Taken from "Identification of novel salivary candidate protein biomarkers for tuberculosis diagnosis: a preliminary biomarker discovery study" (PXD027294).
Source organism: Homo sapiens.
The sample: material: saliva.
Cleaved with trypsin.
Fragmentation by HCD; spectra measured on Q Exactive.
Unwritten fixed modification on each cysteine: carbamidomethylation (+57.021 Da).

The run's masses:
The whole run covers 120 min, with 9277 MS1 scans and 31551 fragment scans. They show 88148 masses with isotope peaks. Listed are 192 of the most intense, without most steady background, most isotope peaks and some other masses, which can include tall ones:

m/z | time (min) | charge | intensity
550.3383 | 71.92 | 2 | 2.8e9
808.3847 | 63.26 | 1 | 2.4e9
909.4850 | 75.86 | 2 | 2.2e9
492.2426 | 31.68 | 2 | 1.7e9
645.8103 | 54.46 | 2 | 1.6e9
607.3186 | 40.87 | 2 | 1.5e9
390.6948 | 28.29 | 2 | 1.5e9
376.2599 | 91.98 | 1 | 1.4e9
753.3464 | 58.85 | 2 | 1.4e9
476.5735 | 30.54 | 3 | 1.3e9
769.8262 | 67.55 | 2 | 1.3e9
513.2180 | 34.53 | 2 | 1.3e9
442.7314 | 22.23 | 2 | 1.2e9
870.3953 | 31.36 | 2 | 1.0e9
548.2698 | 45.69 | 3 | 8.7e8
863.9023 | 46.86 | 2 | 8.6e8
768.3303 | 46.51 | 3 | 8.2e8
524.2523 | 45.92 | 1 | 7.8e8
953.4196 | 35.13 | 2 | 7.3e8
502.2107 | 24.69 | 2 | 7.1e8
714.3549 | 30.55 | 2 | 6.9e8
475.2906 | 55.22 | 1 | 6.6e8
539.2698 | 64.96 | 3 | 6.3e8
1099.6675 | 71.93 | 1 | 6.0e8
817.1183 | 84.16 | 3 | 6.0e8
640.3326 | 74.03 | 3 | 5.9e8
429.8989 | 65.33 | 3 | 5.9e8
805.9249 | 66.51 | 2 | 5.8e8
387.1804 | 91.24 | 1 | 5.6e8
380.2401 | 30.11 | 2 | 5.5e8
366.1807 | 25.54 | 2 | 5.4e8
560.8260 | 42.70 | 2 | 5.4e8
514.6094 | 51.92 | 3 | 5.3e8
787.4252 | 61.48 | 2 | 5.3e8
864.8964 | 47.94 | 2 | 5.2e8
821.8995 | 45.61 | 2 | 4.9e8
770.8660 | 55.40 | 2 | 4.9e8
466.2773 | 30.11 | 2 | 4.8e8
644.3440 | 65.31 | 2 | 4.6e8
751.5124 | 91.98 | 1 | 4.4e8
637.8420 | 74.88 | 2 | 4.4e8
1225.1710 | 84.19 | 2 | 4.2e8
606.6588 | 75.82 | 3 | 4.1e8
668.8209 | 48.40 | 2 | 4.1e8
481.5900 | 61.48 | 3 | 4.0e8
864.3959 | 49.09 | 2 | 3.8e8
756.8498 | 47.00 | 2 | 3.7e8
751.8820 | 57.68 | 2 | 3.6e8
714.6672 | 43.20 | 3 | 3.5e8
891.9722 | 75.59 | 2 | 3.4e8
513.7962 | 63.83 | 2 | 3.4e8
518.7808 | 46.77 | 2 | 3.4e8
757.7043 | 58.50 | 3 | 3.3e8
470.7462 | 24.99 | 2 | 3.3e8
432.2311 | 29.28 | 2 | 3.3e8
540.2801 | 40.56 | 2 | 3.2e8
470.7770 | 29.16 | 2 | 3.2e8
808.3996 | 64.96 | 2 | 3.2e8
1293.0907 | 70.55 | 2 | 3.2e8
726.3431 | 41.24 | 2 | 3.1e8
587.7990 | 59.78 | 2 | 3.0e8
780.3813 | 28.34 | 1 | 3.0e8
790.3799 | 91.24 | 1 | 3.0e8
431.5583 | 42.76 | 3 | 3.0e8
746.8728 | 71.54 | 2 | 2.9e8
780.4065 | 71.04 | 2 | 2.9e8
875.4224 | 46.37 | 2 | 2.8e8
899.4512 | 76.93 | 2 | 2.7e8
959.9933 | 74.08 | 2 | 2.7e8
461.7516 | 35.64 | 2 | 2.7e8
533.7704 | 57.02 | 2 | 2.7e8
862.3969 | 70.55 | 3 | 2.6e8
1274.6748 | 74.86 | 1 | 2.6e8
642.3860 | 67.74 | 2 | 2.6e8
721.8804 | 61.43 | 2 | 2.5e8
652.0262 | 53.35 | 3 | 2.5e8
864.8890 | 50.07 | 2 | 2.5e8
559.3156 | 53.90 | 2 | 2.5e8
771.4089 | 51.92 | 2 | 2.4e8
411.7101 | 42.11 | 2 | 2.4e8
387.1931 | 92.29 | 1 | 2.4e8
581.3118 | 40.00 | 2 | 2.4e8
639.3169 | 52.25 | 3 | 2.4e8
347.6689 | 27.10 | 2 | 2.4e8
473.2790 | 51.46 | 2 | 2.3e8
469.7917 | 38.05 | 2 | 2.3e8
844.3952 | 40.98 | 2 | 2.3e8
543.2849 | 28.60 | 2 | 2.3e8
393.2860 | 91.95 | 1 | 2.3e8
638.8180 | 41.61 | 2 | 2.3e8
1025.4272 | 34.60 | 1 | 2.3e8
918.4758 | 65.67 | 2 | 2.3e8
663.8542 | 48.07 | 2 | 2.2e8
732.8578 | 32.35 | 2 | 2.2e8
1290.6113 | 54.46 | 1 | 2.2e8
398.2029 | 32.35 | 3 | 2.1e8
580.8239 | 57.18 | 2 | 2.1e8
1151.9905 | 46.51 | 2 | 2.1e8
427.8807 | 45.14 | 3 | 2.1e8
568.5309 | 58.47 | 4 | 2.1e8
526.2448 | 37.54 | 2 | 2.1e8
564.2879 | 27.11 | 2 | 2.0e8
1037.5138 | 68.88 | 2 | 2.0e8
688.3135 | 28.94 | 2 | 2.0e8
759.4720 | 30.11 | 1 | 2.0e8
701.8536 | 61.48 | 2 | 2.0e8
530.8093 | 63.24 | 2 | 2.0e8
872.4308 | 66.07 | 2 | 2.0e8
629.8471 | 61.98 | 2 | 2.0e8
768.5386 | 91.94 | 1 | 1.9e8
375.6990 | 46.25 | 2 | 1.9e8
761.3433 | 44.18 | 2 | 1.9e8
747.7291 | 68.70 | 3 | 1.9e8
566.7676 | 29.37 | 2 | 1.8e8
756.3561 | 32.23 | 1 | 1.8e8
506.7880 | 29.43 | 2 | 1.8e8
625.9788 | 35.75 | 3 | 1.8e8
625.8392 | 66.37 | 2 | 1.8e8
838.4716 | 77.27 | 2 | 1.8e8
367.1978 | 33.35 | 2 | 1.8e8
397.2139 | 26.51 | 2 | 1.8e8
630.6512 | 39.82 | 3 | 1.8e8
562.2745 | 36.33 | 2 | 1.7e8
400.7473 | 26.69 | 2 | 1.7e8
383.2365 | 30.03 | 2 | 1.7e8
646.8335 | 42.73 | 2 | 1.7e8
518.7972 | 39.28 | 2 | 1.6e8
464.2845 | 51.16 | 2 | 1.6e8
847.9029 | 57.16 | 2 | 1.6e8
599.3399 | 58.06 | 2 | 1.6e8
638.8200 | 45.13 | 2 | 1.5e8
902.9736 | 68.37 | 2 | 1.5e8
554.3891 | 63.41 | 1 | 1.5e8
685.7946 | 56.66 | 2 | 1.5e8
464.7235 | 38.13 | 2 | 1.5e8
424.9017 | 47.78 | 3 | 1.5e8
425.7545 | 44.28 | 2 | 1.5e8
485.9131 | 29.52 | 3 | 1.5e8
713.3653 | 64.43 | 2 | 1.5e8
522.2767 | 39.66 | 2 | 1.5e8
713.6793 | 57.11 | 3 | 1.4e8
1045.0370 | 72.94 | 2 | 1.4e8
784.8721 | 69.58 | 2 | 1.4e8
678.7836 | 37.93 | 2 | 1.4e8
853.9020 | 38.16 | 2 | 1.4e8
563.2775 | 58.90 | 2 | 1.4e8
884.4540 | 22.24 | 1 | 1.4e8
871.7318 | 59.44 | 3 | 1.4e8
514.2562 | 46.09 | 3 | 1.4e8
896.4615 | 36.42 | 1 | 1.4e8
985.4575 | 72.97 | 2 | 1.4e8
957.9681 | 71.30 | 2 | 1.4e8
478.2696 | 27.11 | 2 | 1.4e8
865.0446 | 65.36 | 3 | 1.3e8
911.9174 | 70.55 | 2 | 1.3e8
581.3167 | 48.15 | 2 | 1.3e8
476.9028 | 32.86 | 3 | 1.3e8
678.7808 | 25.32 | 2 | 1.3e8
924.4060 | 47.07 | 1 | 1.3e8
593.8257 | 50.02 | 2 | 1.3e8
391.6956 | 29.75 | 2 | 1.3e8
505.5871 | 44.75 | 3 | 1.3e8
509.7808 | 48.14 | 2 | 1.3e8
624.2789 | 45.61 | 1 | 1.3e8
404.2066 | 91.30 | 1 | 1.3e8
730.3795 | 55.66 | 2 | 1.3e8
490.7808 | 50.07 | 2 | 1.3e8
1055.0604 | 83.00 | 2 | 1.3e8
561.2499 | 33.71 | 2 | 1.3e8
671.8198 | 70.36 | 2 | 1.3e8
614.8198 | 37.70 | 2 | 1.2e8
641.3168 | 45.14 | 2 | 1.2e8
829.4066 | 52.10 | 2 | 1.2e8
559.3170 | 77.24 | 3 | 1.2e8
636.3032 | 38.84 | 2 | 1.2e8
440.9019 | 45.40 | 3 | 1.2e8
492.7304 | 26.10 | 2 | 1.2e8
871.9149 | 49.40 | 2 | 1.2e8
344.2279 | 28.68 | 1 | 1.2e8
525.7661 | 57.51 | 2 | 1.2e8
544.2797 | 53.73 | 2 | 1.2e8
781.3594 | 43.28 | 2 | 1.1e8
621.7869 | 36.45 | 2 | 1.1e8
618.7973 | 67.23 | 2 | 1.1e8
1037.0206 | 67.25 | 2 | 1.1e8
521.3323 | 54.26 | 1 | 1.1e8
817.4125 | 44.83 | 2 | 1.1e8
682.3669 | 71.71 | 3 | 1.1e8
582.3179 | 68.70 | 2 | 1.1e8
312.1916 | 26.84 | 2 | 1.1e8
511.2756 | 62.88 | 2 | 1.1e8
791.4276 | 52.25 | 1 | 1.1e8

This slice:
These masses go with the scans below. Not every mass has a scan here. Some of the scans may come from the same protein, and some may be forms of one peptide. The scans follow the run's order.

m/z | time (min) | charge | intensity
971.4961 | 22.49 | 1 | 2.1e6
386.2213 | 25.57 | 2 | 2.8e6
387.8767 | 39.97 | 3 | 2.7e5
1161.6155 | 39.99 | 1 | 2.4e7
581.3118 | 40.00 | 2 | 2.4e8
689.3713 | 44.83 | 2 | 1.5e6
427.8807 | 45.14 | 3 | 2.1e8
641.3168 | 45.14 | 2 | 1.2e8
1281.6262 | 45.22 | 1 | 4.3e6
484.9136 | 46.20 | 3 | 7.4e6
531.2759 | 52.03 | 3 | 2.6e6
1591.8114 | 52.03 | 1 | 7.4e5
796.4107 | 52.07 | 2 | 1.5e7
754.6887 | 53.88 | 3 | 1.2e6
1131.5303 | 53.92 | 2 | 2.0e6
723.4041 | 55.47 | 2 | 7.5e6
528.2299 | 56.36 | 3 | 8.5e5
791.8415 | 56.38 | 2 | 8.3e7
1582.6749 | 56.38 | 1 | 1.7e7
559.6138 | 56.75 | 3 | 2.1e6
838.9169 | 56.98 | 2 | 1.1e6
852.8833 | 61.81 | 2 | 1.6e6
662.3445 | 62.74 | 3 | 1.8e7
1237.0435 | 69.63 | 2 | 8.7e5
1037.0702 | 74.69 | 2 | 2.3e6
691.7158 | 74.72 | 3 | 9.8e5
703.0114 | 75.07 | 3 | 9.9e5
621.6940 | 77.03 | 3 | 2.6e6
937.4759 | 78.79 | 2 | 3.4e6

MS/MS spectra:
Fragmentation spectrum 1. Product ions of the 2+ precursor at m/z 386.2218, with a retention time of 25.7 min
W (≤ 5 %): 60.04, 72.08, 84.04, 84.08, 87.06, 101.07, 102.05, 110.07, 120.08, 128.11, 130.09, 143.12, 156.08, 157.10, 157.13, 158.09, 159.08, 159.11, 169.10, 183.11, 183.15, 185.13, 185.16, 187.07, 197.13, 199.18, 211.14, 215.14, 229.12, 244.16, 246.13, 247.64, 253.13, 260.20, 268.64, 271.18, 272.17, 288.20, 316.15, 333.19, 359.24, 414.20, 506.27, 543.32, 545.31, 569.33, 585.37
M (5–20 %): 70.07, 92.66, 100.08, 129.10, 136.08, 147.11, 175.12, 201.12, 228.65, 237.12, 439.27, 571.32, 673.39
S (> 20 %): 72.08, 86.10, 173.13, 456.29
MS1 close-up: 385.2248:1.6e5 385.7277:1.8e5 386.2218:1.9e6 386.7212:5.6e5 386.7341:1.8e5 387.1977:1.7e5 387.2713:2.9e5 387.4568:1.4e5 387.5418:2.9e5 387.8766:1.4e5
Peak annotations:
175.12,y(1)
288.20,y(2)
359.24,y(3)
456.29,y(4)
228.65,y(4)²⁺
571.32,y(5)
201.12,b(2)
316.15,b(3)
158.09,y(1)-NH3
271.18,y(2)-NH3
439.27,y(4)-NH3
183.11,b(2)-H2O
60.04,a(1)
173.13,a(2)
157.13,internal AL-CO
169.10,internal PA
185.13,internal AL
229.12,internal ID
70.07,imm. P
86.10,imm. L/I
Sequences that fit:
* SIDPALR, 98%

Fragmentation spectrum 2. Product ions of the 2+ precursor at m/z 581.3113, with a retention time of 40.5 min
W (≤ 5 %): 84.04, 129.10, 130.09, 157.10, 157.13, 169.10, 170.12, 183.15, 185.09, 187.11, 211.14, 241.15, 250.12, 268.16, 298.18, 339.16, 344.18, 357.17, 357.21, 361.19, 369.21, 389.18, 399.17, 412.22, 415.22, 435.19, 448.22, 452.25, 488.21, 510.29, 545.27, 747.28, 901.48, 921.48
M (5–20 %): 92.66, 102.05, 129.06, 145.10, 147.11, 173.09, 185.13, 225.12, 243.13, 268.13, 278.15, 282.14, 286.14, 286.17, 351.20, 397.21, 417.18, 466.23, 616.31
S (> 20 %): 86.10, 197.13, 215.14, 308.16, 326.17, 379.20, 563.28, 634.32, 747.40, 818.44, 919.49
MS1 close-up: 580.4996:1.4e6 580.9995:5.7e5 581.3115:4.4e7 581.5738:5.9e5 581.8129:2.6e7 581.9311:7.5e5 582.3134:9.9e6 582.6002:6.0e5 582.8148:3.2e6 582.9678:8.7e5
Peak annotations:
147.11,y(1)
278.15,y(2)
379.20,y(3)
466.23,y(4)
563.28,y(5)
282.14,y(5)²⁺
634.32,y(6)
747.40,y(7)
818.44,y(8)
919.49,y(9)
243.13,b(2)
344.18,b(3)
415.22,b(4)
129.10,y(1)-H2O
130.09,y(1)-NH3
361.19,y(3)-H2O
448.22,y(4)-H2O
545.27,y(5)-H2O
616.31,y(6)-H2O
901.48,y(9)-H2O
225.12,b(2)-H2O
326.17,b(3)-H2O
397.21,b(4)-H2O
510.29,b(5)-H2O
102.05,a(1)
215.14,a(2)
145.10,internal TA-CO
157.10,internal PS-CO
157.13,internal AL-CO
169.10,internal AP
173.09,internal TA
185.09,internal PS
185.13,internal AL
268.13,internal PST-H2O
286.14,internal PST
286.17,internal ITA
357.17,internal APST
357.21,internal TALA
369.21,internal LAPS
417.18,internal PSTM
84.04,imm. E-H2O
86.10,imm. L/I
Sequences that fit:
* EITALAPSTMK, 99%

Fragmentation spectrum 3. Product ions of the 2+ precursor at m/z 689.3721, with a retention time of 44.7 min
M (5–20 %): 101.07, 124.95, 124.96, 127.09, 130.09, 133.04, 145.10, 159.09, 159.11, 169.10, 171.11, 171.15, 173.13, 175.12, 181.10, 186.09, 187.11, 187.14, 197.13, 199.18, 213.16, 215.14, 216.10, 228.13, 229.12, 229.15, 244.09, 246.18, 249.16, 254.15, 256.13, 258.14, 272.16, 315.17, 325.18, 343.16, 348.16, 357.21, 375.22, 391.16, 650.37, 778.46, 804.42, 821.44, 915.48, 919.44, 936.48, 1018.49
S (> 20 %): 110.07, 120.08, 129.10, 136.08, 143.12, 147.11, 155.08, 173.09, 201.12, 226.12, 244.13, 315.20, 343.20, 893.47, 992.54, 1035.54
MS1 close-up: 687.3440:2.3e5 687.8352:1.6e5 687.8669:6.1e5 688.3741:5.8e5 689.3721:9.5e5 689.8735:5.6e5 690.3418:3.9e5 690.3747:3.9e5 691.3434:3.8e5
Peak annotations:
147.11,y(1)
246.18,y(2)
375.22,y(3)
936.48,y(8)
1035.54,y(9)
173.09,b(2)
244.13,b(3)
343.20,b(4)
129.10,y(1)-H2O
130.09,y(1)-NH3
229.15,y(2)-NH3
357.21,y(3)-H2O
804.42,y(7)-NH3
919.44,y(8)-NH3
155.08,b(2)-H2O
226.12,b(3)-H2O
325.18,b(4)-H2O
145.10,a(2)
315.20,a(4)
143.12,internal AV-CO
171.11,internal AV
201.12,internal EV-CO
229.12,internal EV
244.09,internal DGA
254.15,internal TAV-H2O
272.16,internal TAV
343.16,internal VDGA
391.16,internal DGAF
120.08,imm. F
Sequences that fit:
* ATAVVDGAFK[Carbamyl]EVK, 85%

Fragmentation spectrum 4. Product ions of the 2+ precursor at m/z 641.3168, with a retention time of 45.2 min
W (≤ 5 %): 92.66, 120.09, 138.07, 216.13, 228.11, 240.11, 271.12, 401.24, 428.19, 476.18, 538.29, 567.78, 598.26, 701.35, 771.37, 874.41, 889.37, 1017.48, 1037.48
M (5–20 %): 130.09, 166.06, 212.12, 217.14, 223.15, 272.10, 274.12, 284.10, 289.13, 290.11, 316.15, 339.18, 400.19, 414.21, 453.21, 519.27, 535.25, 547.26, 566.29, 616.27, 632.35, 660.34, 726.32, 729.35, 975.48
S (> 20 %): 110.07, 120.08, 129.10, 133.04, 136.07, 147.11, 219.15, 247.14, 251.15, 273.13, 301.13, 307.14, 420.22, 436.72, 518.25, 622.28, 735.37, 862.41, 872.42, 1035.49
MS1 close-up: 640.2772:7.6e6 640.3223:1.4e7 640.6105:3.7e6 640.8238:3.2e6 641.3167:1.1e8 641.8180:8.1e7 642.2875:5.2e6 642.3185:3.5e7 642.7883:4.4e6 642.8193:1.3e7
Peak annotations:
147.11,y(1)
307.14,y(2)
420.22,y(3)
535.25,y(4)
622.28,y(5)
735.37,y(6)
872.42,y(7)
436.72,y(7)²⁺
1035.49,y(8)
518.25,y(8)²⁺
567.78,y(9)²⁺
247.14,b(2)
547.26,b(4)
660.34,b(5)
862.41,b(7)
975.48,b(8)
129.10,y(1)-H2O
130.09,y(1)-NH3
289.13,y(2)-H2O
290.11,y(2)-NH3
1017.48,y(8)-H2O
219.15,a(2)
519.27,a(4)
632.35,a(5)
223.15,internal HL-CO
251.15,internal HL
273.13,internal YH-CO
274.12,internal LC
301.13,internal YH
316.15,internal LSD
400.19,internal VYH
414.21,internal YHL
453.21,internal HLSD
476.18,internal SDLC
110.07,imm. H
120.08,imm. F
133.04,imm. C(cam)
136.07,imm. Y
Sequences that fit:
* FVYHLSDLCK, 99%

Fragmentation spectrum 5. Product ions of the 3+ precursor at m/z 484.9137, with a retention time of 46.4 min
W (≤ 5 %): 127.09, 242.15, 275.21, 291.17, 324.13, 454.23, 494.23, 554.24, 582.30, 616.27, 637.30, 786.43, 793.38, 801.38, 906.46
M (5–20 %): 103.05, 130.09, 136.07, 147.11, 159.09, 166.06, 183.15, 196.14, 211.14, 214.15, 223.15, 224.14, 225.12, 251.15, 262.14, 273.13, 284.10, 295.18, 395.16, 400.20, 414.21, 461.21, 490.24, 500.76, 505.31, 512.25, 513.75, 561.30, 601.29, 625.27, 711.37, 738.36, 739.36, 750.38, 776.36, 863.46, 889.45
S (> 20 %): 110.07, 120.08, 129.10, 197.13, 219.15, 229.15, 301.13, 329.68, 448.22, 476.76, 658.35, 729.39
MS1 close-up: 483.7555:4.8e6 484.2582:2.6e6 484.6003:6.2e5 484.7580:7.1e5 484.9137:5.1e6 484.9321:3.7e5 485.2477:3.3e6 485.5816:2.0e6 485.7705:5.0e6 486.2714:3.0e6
Peak annotations: no assignments
Sequences that fit: no peptide assigned

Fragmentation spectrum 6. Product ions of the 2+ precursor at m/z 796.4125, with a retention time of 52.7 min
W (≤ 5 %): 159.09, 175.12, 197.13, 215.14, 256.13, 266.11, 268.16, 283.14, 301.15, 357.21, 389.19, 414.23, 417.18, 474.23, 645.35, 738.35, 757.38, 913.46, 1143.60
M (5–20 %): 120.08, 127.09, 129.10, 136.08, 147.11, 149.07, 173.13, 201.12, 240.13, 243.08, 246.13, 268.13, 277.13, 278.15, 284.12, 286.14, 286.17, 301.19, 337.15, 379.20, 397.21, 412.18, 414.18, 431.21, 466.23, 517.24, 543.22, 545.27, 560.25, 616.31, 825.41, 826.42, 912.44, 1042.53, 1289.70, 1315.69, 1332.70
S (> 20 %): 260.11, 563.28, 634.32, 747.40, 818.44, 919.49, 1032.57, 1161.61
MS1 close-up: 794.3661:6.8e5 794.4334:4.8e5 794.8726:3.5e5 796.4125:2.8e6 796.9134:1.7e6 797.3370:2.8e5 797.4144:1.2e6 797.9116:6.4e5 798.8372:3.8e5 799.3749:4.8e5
Compared with scan 2, the neutral mass is about 430.20 Da heavier. The peaks in common include scan 2's y(2), y(3), y(4), y(5), y(6), y(7), y(8) and y(9).
Peak annotations:
147.11,y(1)
278.15,y(2)
379.20,y(3)
466.23,y(4)
563.28,y(5)
634.32,y(6)
747.40,y(7)
818.44,y(8)
919.49,y(9)
1032.57,y(10)
1161.61,y(11)
1332.70,y(12)
260.11,b(2)
431.21,b(3)
560.25,b(4)
129.10,y(1)-H2O
545.27,y(5)-H2O
616.31,y(6)-H2O
1143.60,y(11)-H2O
1315.69,y(12)-NH3
243.08,b(2)-NH3
414.18,b(3)-NH3
543.22,b(4)-NH3
197.13,internal IT-H2O
215.14,internal IT
256.13,internal APS
268.13,internal PST-H2O
268.16,internal ITA-H2O
283.14,internal K[Carbamyl]E-H2O
286.14,internal PST
286.17,internal ITA
301.15,internal K[Carbamyl]E
357.21,internal TALA
414.23,internal K[Carbamyl]EI
417.18,internal PSTM
Sequences that fit:
* MQK[Carbamyl]EITALAPSTMK, 90%

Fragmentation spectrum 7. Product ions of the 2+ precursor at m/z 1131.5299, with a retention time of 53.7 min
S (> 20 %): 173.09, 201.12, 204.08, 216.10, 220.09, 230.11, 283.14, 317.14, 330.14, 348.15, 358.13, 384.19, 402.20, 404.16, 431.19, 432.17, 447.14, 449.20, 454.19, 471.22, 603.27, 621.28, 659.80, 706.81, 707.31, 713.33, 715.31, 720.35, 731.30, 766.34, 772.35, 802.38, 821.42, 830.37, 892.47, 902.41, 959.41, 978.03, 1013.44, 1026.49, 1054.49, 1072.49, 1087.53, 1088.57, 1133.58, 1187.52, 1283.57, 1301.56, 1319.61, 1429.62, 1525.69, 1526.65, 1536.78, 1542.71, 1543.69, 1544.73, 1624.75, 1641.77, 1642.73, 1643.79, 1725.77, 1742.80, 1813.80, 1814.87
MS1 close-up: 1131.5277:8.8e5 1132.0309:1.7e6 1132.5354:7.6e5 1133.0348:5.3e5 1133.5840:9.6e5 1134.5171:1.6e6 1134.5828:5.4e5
Peak annotations:
220.09,y(2)
348.15,y(3)
449.20,y(4)
621.28,y(6)
720.35,y(7)
404.16,b(3)
731.30,b(6)
830.37,b(7)
959.41,b(8)
1072.49,b(9)
1187.52,b(10)
1301.56,b(11)
1429.62,b(12)
715.31,b(12)²⁺
1542.71,b(13)
1641.77,b(14)
1742.80,b(15)
330.14,y(3)-H2O
431.19,y(4)-H2O
432.17,y(4)-NH3
603.27,y(6)-H2O
1643.79,y(15)-NH3
1054.49,b(9)-H2O
706.81,b(12)-NH3²⁺
1525.69,b(13)-NH3
1624.75,b(14)-NH3
802.38,a(7)
173.09,internal TA
201.12,internal VT
216.10,internal QS
230.11,internal TQ
317.14,internal TQS
358.13,internal DNQ
402.20,internal TATQ
471.22,internal LDNQ
707.31,b(12)-NH3²⁺ 13C
Sequences that fit:
* KCDPTEVELDNQIVTATQSN, 99%

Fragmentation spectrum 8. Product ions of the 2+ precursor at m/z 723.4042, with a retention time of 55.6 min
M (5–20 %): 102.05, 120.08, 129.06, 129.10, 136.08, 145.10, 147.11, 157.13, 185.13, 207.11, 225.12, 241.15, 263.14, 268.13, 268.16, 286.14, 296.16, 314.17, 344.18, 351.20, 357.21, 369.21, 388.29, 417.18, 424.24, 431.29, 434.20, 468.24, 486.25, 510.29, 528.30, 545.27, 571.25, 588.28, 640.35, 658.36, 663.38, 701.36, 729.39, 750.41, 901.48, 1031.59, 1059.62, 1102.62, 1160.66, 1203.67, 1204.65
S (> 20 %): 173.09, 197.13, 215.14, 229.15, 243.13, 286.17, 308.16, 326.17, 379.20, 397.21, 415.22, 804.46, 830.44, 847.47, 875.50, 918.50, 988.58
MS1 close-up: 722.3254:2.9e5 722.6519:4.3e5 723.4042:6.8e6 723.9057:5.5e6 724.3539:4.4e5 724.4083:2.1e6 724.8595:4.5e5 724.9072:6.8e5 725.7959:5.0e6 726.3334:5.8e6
Relative to scan 2, this peptide measures about 284.19 Da heavier. The peaks in common include that scan's b(2), b(3), b(4) and y(1). Moved by the same mass, divided by the ion's charge: scan 2's y(3) to 663.38 (y(5) here), y(4) to 750.41 (y(6) here), y(5) to 847.47 (y(7) here), y(5)²⁺ to 424.24 (y(7)²⁺ here), y(6) to 918.50 (y(8) here).
Peak annotations:
147.11,y(1)
431.29,y(3)
663.38,y(5)
750.41,y(6)
847.47,y(7)
424.24,y(7)²⁺
918.50,y(8)
1031.59,y(9)
1102.62,y(10)
1203.67,y(11)
243.13,b(2)
344.18,b(3)
415.22,b(4)
528.30,b(5)
129.10,y(1)-H2O
830.44,y(7)-NH3
901.48,y(8)-NH3
225.12,b(2)-H2O
326.17,b(3)-H2O
397.21,b(4)-H2O
510.29,b(5)-H2O
102.05,a(1)
215.14,a(2)
145.10,internal TA-CO
157.13,internal AL-CO
173.09,internal TA
185.13,internal AL
268.13,internal PST-H2O
268.16,internal ITA-H2O
286.14,internal PST
286.17,internal ITA
357.21,internal TALA
369.21,internal LAPS
417.18,internal PSTM
588.28,internal PSTMK[Carbamyl]
701.36,internal PSTMK[Carbamyl]I
Sequences that fit:
* EITALAPSTMK[Carbamyl]IK, 80%
* EITALAPSTMKIK[Carbamyl], 10%
Localization is not certain.

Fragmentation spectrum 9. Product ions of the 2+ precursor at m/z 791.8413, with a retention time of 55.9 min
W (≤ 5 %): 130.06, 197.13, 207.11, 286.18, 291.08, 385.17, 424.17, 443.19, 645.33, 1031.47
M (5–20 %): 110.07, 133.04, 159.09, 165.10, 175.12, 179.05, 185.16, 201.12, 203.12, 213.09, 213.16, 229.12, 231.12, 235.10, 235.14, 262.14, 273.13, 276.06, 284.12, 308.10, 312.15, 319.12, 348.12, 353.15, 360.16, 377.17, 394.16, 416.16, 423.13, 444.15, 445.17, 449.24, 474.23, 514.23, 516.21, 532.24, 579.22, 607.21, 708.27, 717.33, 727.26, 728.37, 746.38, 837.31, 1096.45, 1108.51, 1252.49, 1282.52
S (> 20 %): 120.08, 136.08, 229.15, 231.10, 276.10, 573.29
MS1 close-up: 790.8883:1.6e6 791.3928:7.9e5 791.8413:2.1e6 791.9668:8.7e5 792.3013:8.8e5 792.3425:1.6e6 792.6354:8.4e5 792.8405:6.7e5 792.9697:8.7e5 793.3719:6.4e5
Peak annotations:
231.10,y(2)
394.16,y(3)
837.31,y(7)
231.12,b(2)
360.16,b(3)
532.24,b(5)
645.33,b(6)
746.38,b(7)
213.09,y(2)-H2O
607.21,y(5)-H2O
443.19,b(4)-H2O
514.23,b(5)-H2O
203.12,a(2)
284.12,internal PDA
286.18,internal TAL
385.17,internal TPDA
444.15,internal PDAC
133.04,imm. C(cam)
136.08,imm. Y
Sequences that fit:
* MVETALTPDACYPD, 99%

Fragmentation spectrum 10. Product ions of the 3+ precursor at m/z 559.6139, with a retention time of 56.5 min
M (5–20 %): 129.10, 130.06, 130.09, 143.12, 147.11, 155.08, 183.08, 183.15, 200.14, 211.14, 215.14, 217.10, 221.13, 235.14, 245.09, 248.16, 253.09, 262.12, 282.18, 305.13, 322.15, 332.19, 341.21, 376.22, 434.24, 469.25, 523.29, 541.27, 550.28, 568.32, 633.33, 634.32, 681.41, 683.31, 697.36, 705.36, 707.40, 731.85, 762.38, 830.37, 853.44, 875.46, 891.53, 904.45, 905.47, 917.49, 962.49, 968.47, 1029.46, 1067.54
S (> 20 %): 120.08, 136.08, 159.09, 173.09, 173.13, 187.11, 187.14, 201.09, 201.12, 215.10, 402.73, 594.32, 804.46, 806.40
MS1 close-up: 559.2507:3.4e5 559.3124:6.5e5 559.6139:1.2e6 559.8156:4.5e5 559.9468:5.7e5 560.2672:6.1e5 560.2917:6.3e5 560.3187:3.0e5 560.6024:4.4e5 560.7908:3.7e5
Peak annotations:
147.11,y(1)
248.16,y(2)
434.24,y(3)
633.33,y(5)
762.38,y(6)
875.46,y(7)
962.49,y(8)
550.28,y(9)²⁺
731.85,y(12)²⁺
215.14,b(2)
129.10,y(1)-H2O
130.09,y(1)-NH3
541.27,y(9)-H2O²⁺
187.14,a(2)
120.08,imm. F
159.09,imm. W
Sequences that fit:
* TLTFDHSLEAQWTK, 99%

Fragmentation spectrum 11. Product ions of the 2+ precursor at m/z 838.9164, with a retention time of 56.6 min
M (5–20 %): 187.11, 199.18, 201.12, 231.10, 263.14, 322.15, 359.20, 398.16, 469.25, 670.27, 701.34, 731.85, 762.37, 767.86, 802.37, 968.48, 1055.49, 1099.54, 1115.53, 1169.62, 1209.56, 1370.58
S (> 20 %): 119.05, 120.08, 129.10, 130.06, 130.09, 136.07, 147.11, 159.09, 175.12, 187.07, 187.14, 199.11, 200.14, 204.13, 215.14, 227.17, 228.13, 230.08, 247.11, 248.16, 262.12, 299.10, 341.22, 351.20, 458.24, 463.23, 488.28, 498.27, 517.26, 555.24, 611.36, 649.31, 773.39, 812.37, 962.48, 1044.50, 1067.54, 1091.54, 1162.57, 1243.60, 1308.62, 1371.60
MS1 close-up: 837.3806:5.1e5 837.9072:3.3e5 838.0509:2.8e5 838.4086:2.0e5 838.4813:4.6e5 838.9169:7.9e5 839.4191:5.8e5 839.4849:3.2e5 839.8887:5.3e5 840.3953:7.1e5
The same neutral mass as scan 10, in a different charge state and at about the same time. Shared peaks include that scan's b(2), y(1), y(2), y(6), y(8) and y(12)²⁺.
Peak annotations:
147.11,y(1)
248.16,y(2)
762.37,y(6)
962.48,y(8)
1099.54,y(9)
731.85,y(12)²⁺
215.14,b(2)
802.37,b(7)
458.24,b(8)²⁺
1044.50,b(9)
1115.53,b(10)
1243.60,b(11)
129.10,y(1)-H2O
130.09,y(1)-NH3
187.14,a(2)
120.08,imm. F
159.09,imm. W
Sequences that fit:
* TLTFDHSLEAQWTK, 99%

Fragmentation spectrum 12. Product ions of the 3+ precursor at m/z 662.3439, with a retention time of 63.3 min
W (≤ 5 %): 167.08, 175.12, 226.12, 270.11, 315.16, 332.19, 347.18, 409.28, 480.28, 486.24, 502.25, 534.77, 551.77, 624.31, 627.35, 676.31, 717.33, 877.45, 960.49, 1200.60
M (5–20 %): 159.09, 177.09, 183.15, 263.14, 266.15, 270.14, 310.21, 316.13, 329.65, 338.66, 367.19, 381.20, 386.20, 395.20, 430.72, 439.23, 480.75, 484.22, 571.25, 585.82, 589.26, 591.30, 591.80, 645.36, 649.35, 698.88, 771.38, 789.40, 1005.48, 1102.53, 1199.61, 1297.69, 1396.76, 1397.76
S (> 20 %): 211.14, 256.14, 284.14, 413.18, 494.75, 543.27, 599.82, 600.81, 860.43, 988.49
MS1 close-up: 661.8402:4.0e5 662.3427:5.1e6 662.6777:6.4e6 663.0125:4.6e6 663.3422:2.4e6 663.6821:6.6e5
Peak annotations:
175.12,y(1)
599.82,y(8)²⁺
1297.69,y(9)
649.35,y(9)²⁺
1396.76,y(10)
698.88,y(10)²⁺
589.26,b(5)
591.30,y(8)-NH3²⁺
571.25,b(5)-H2O
159.09,imm. W
591.80,y(8)-NH3²⁺ 13C
1397.76,y(10) 13C
Sequences that fit:
* ATWTEVVHINRERW[Dioxidation]R, 35%

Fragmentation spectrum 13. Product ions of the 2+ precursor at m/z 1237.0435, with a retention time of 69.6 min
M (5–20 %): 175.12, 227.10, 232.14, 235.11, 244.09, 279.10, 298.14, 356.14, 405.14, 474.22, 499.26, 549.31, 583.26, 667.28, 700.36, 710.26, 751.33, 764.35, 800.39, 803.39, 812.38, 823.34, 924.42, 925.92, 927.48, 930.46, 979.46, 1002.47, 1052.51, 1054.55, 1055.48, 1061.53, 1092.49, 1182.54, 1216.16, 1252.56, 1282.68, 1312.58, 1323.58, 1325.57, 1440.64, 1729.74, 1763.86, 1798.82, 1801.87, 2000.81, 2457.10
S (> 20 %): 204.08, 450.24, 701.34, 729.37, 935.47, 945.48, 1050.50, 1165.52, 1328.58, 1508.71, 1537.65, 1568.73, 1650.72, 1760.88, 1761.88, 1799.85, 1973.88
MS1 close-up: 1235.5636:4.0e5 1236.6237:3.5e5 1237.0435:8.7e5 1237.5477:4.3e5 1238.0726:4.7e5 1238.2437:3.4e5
Peak annotations:
729.37,y(6)
1002.47,y(8)
1165.52,y(9)
1325.57,y(10)
1440.64,y(11)
1537.65,y(12)
1650.72,y(13)
1763.86,y(14)
710.26,b(6)
823.34,b(7)
356.14,internal PEE
Sequences that fit:
* STDYDQILPDCYSWPEEVQK, 90%

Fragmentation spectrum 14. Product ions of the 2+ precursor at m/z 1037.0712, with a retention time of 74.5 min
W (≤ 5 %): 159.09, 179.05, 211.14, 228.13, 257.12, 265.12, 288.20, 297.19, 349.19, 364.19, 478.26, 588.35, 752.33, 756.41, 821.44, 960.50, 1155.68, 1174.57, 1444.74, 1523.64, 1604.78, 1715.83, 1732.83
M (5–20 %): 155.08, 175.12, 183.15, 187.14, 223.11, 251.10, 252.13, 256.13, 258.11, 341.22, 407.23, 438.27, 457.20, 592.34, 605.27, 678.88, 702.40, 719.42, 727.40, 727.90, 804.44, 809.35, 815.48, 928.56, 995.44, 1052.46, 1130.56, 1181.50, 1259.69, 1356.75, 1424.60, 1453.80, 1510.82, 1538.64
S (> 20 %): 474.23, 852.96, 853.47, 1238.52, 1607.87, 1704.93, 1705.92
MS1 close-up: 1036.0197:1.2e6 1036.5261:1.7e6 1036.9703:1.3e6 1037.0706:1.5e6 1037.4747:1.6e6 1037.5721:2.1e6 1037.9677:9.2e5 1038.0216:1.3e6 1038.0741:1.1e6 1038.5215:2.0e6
Peak annotations:
175.12,y(1)
288.20,y(2)
821.44,y(6)
1259.69,y(10)
1356.75,y(11)
678.88,y(11)²⁺
1453.80,y(12)
727.40,y(12)²⁺
1510.82,y(13)
1607.87,y(14)
804.44,y(14)²⁺
1704.93,y(15)
852.96,y(15)²⁺
256.13,b(3)
228.13,a(3)
252.13,internal PPG
349.19,internal PPGP
727.90,y(12)²⁺ 13C
853.47,y(15)²⁺ 13C
1705.92,y(15) 13C
Sequences that fit:
* TGPLPPGPPPEIVIYQELR, 99%

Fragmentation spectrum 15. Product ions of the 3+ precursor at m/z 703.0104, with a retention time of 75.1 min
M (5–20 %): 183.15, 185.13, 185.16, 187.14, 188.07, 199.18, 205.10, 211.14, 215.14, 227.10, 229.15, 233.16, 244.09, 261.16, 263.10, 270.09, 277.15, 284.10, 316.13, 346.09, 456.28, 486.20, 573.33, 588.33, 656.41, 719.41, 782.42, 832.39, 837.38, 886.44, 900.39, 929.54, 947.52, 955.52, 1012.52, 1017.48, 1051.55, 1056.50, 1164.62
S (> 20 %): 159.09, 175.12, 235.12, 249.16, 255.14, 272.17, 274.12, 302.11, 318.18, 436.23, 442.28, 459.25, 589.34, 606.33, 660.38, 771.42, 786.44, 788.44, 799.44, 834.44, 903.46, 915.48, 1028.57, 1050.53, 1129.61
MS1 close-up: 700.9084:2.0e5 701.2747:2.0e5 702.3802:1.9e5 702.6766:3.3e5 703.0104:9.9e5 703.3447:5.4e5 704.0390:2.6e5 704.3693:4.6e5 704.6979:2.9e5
Peak annotations:
175.12,y(1)
272.17,y(2)
442.28,y(4)
589.34,y(5)
660.38,y(6)
788.44,y(7)
903.46,y(8)
1050.53,y(9)
302.11,b(2)
832.39,b(13)²⁺
255.14,y(2)-NH3
771.42,y(7)-NH3
886.44,y(8)-NH3
284.10,b(2)-H2O
274.12,a(2)
183.15,internal LP-CO
205.10,internal FG
211.14,internal LP
233.16,internal LF-CO
235.12,internal PH
244.09,internal DQ
261.16,internal LF
263.10,internal FD
318.18,internal FGL
159.09,imm. W
Sequences that fit:
* DWYPHSRLFDQAFGLPR as its M+2 isotope, 90%

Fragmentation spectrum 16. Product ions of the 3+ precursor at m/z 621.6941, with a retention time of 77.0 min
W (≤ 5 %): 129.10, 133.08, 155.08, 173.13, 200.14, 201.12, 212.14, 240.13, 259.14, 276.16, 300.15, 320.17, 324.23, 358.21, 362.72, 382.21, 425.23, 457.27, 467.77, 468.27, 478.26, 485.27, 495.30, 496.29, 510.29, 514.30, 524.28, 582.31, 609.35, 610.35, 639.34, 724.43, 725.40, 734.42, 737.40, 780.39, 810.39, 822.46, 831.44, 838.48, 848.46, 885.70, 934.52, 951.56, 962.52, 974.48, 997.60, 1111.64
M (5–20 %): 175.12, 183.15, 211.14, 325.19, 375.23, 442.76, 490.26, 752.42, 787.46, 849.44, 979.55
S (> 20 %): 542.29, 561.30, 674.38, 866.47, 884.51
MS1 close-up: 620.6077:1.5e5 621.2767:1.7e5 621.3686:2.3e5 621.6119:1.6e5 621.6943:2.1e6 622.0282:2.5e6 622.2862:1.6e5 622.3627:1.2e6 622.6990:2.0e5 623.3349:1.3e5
Peak annotations:
175.12,y(1)
276.16,y(2)
375.23,y(3)
490.26,y(4)
561.30,y(5)
674.38,y(6)
787.46,y(7)
884.51,y(8)
442.76,y(8)²⁺
997.60,y(9)
1111.64,y(10)
485.27,b(5)
542.29,b(6)
639.34,b(7)
320.17,b(7)²⁺
752.42,b(8)
866.47,b(9)
979.55,b(10)
259.14,y(2)-NH3
358.21,y(3)-NH3
240.13,b(2)-H2O
524.28,b(6)-H2O
734.42,b(8)-H2O
848.46,b(9)-H2O
849.44,b(9)-NH3
962.52,b(10)-NH3
457.27,a(5)
514.30,a(6)
724.43,a(8)
838.48,a(9)
951.56,a(10)
155.08,internal GP
173.13,internal VT-CO
183.15,internal PL-CO
201.12,internal VT
211.14,internal PL
300.15,internal LAD
324.23,internal IPL
325.19,internal PLN
382.21,internal GPLN
510.29,internal PLLAD
212.14,internal PL 13C
Sequences that fit:
* KEGGLGPLNIPLLADVTR, 99%

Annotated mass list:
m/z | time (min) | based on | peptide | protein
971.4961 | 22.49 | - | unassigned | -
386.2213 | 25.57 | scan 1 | SIDPALR | VCP (or a close relative)
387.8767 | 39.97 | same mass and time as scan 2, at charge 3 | EITALAPSTMK | ACTG1 (or a close relative)
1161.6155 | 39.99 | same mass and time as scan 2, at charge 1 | EITALAPSTMK | ACTG1 (or a close relative)
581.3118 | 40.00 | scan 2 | EITALAPSTMK | ACTG1 (or a close relative)
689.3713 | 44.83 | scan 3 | ATAVVDGAFK[Carbamyl]EVK | PRDX2
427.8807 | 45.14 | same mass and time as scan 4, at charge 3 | FVYHLSDLCK | JCHAIN
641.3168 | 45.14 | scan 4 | FVYHLSDLCK | JCHAIN
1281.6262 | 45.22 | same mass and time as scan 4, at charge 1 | FVYHLSDLCK | JCHAIN
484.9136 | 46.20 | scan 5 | unassigned | -
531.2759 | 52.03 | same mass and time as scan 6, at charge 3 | MQK[Carbamyl]EITALAPSTMK | ACTG1 (or a close relative)
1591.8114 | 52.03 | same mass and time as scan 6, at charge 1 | MQK[Carbamyl]EITALAPSTMK | ACTG1 (or a close relative)
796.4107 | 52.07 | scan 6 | MQK[Carbamyl]EITALAPSTMK | ACTG1 (or a close relative)
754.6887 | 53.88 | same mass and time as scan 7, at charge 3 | KCDPTEVELDNQIVTATQSN | JCHAIN
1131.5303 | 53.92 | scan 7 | KCDPTEVELDNQIVTATQSN | JCHAIN
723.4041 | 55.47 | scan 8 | EITALAPSTMK[Carbamyl]IK (site uncertain) | ACTG1 (or a close relative)
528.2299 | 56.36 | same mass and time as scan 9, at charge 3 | MVETALTPDACYPD | JCHAIN
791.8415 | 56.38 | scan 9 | MVETALTPDACYPD | JCHAIN
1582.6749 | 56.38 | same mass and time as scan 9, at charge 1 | MVETALTPDACYPD | JCHAIN
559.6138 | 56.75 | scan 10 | TLTFDHSLEAQWTK | CTSL
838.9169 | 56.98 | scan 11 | TLTFDHSLEAQWTK | CTSL
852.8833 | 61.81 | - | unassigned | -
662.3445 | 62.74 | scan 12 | ATWTEVVHINRERW[Dioxidation]R (only a guess) | PDE1C, if the peptide is right
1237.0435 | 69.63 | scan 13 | STDYDQILPDCYSWPEEVQK | ME1
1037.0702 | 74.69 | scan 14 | TGPLPPGPPPEIVIYQELR | PTGR1
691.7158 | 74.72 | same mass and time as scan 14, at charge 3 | TGPLPPGPPPEIVIYQELR | PTGR1
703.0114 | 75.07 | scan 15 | DWYPHSRLFDQAFGLPR as its M+2 isotope | HSPB1
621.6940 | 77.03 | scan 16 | KEGGLGPLNIPLLADVTR | PRDX2
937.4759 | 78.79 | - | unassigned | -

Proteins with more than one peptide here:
- Scans 2, 6 and 8: 3 peptides of Actin, cytoplasmic 2 (ACTG1, P63261). These scans cover residues 313-328 of its 375 residues. Each could also come from a close relative.
- Scans 3 and 16: 2 peptides of Peroxiredoxin-2 (PRDX2, P32119). These scans cover residues 17-29 and 92-109 of its 198 residues.
- Scans 4, 7 and 9: 3 peptides of Immunoglobulin J chain (JCHAIN, P01591). These scans cover residues 83-112 and 146-159 of its 159 residues.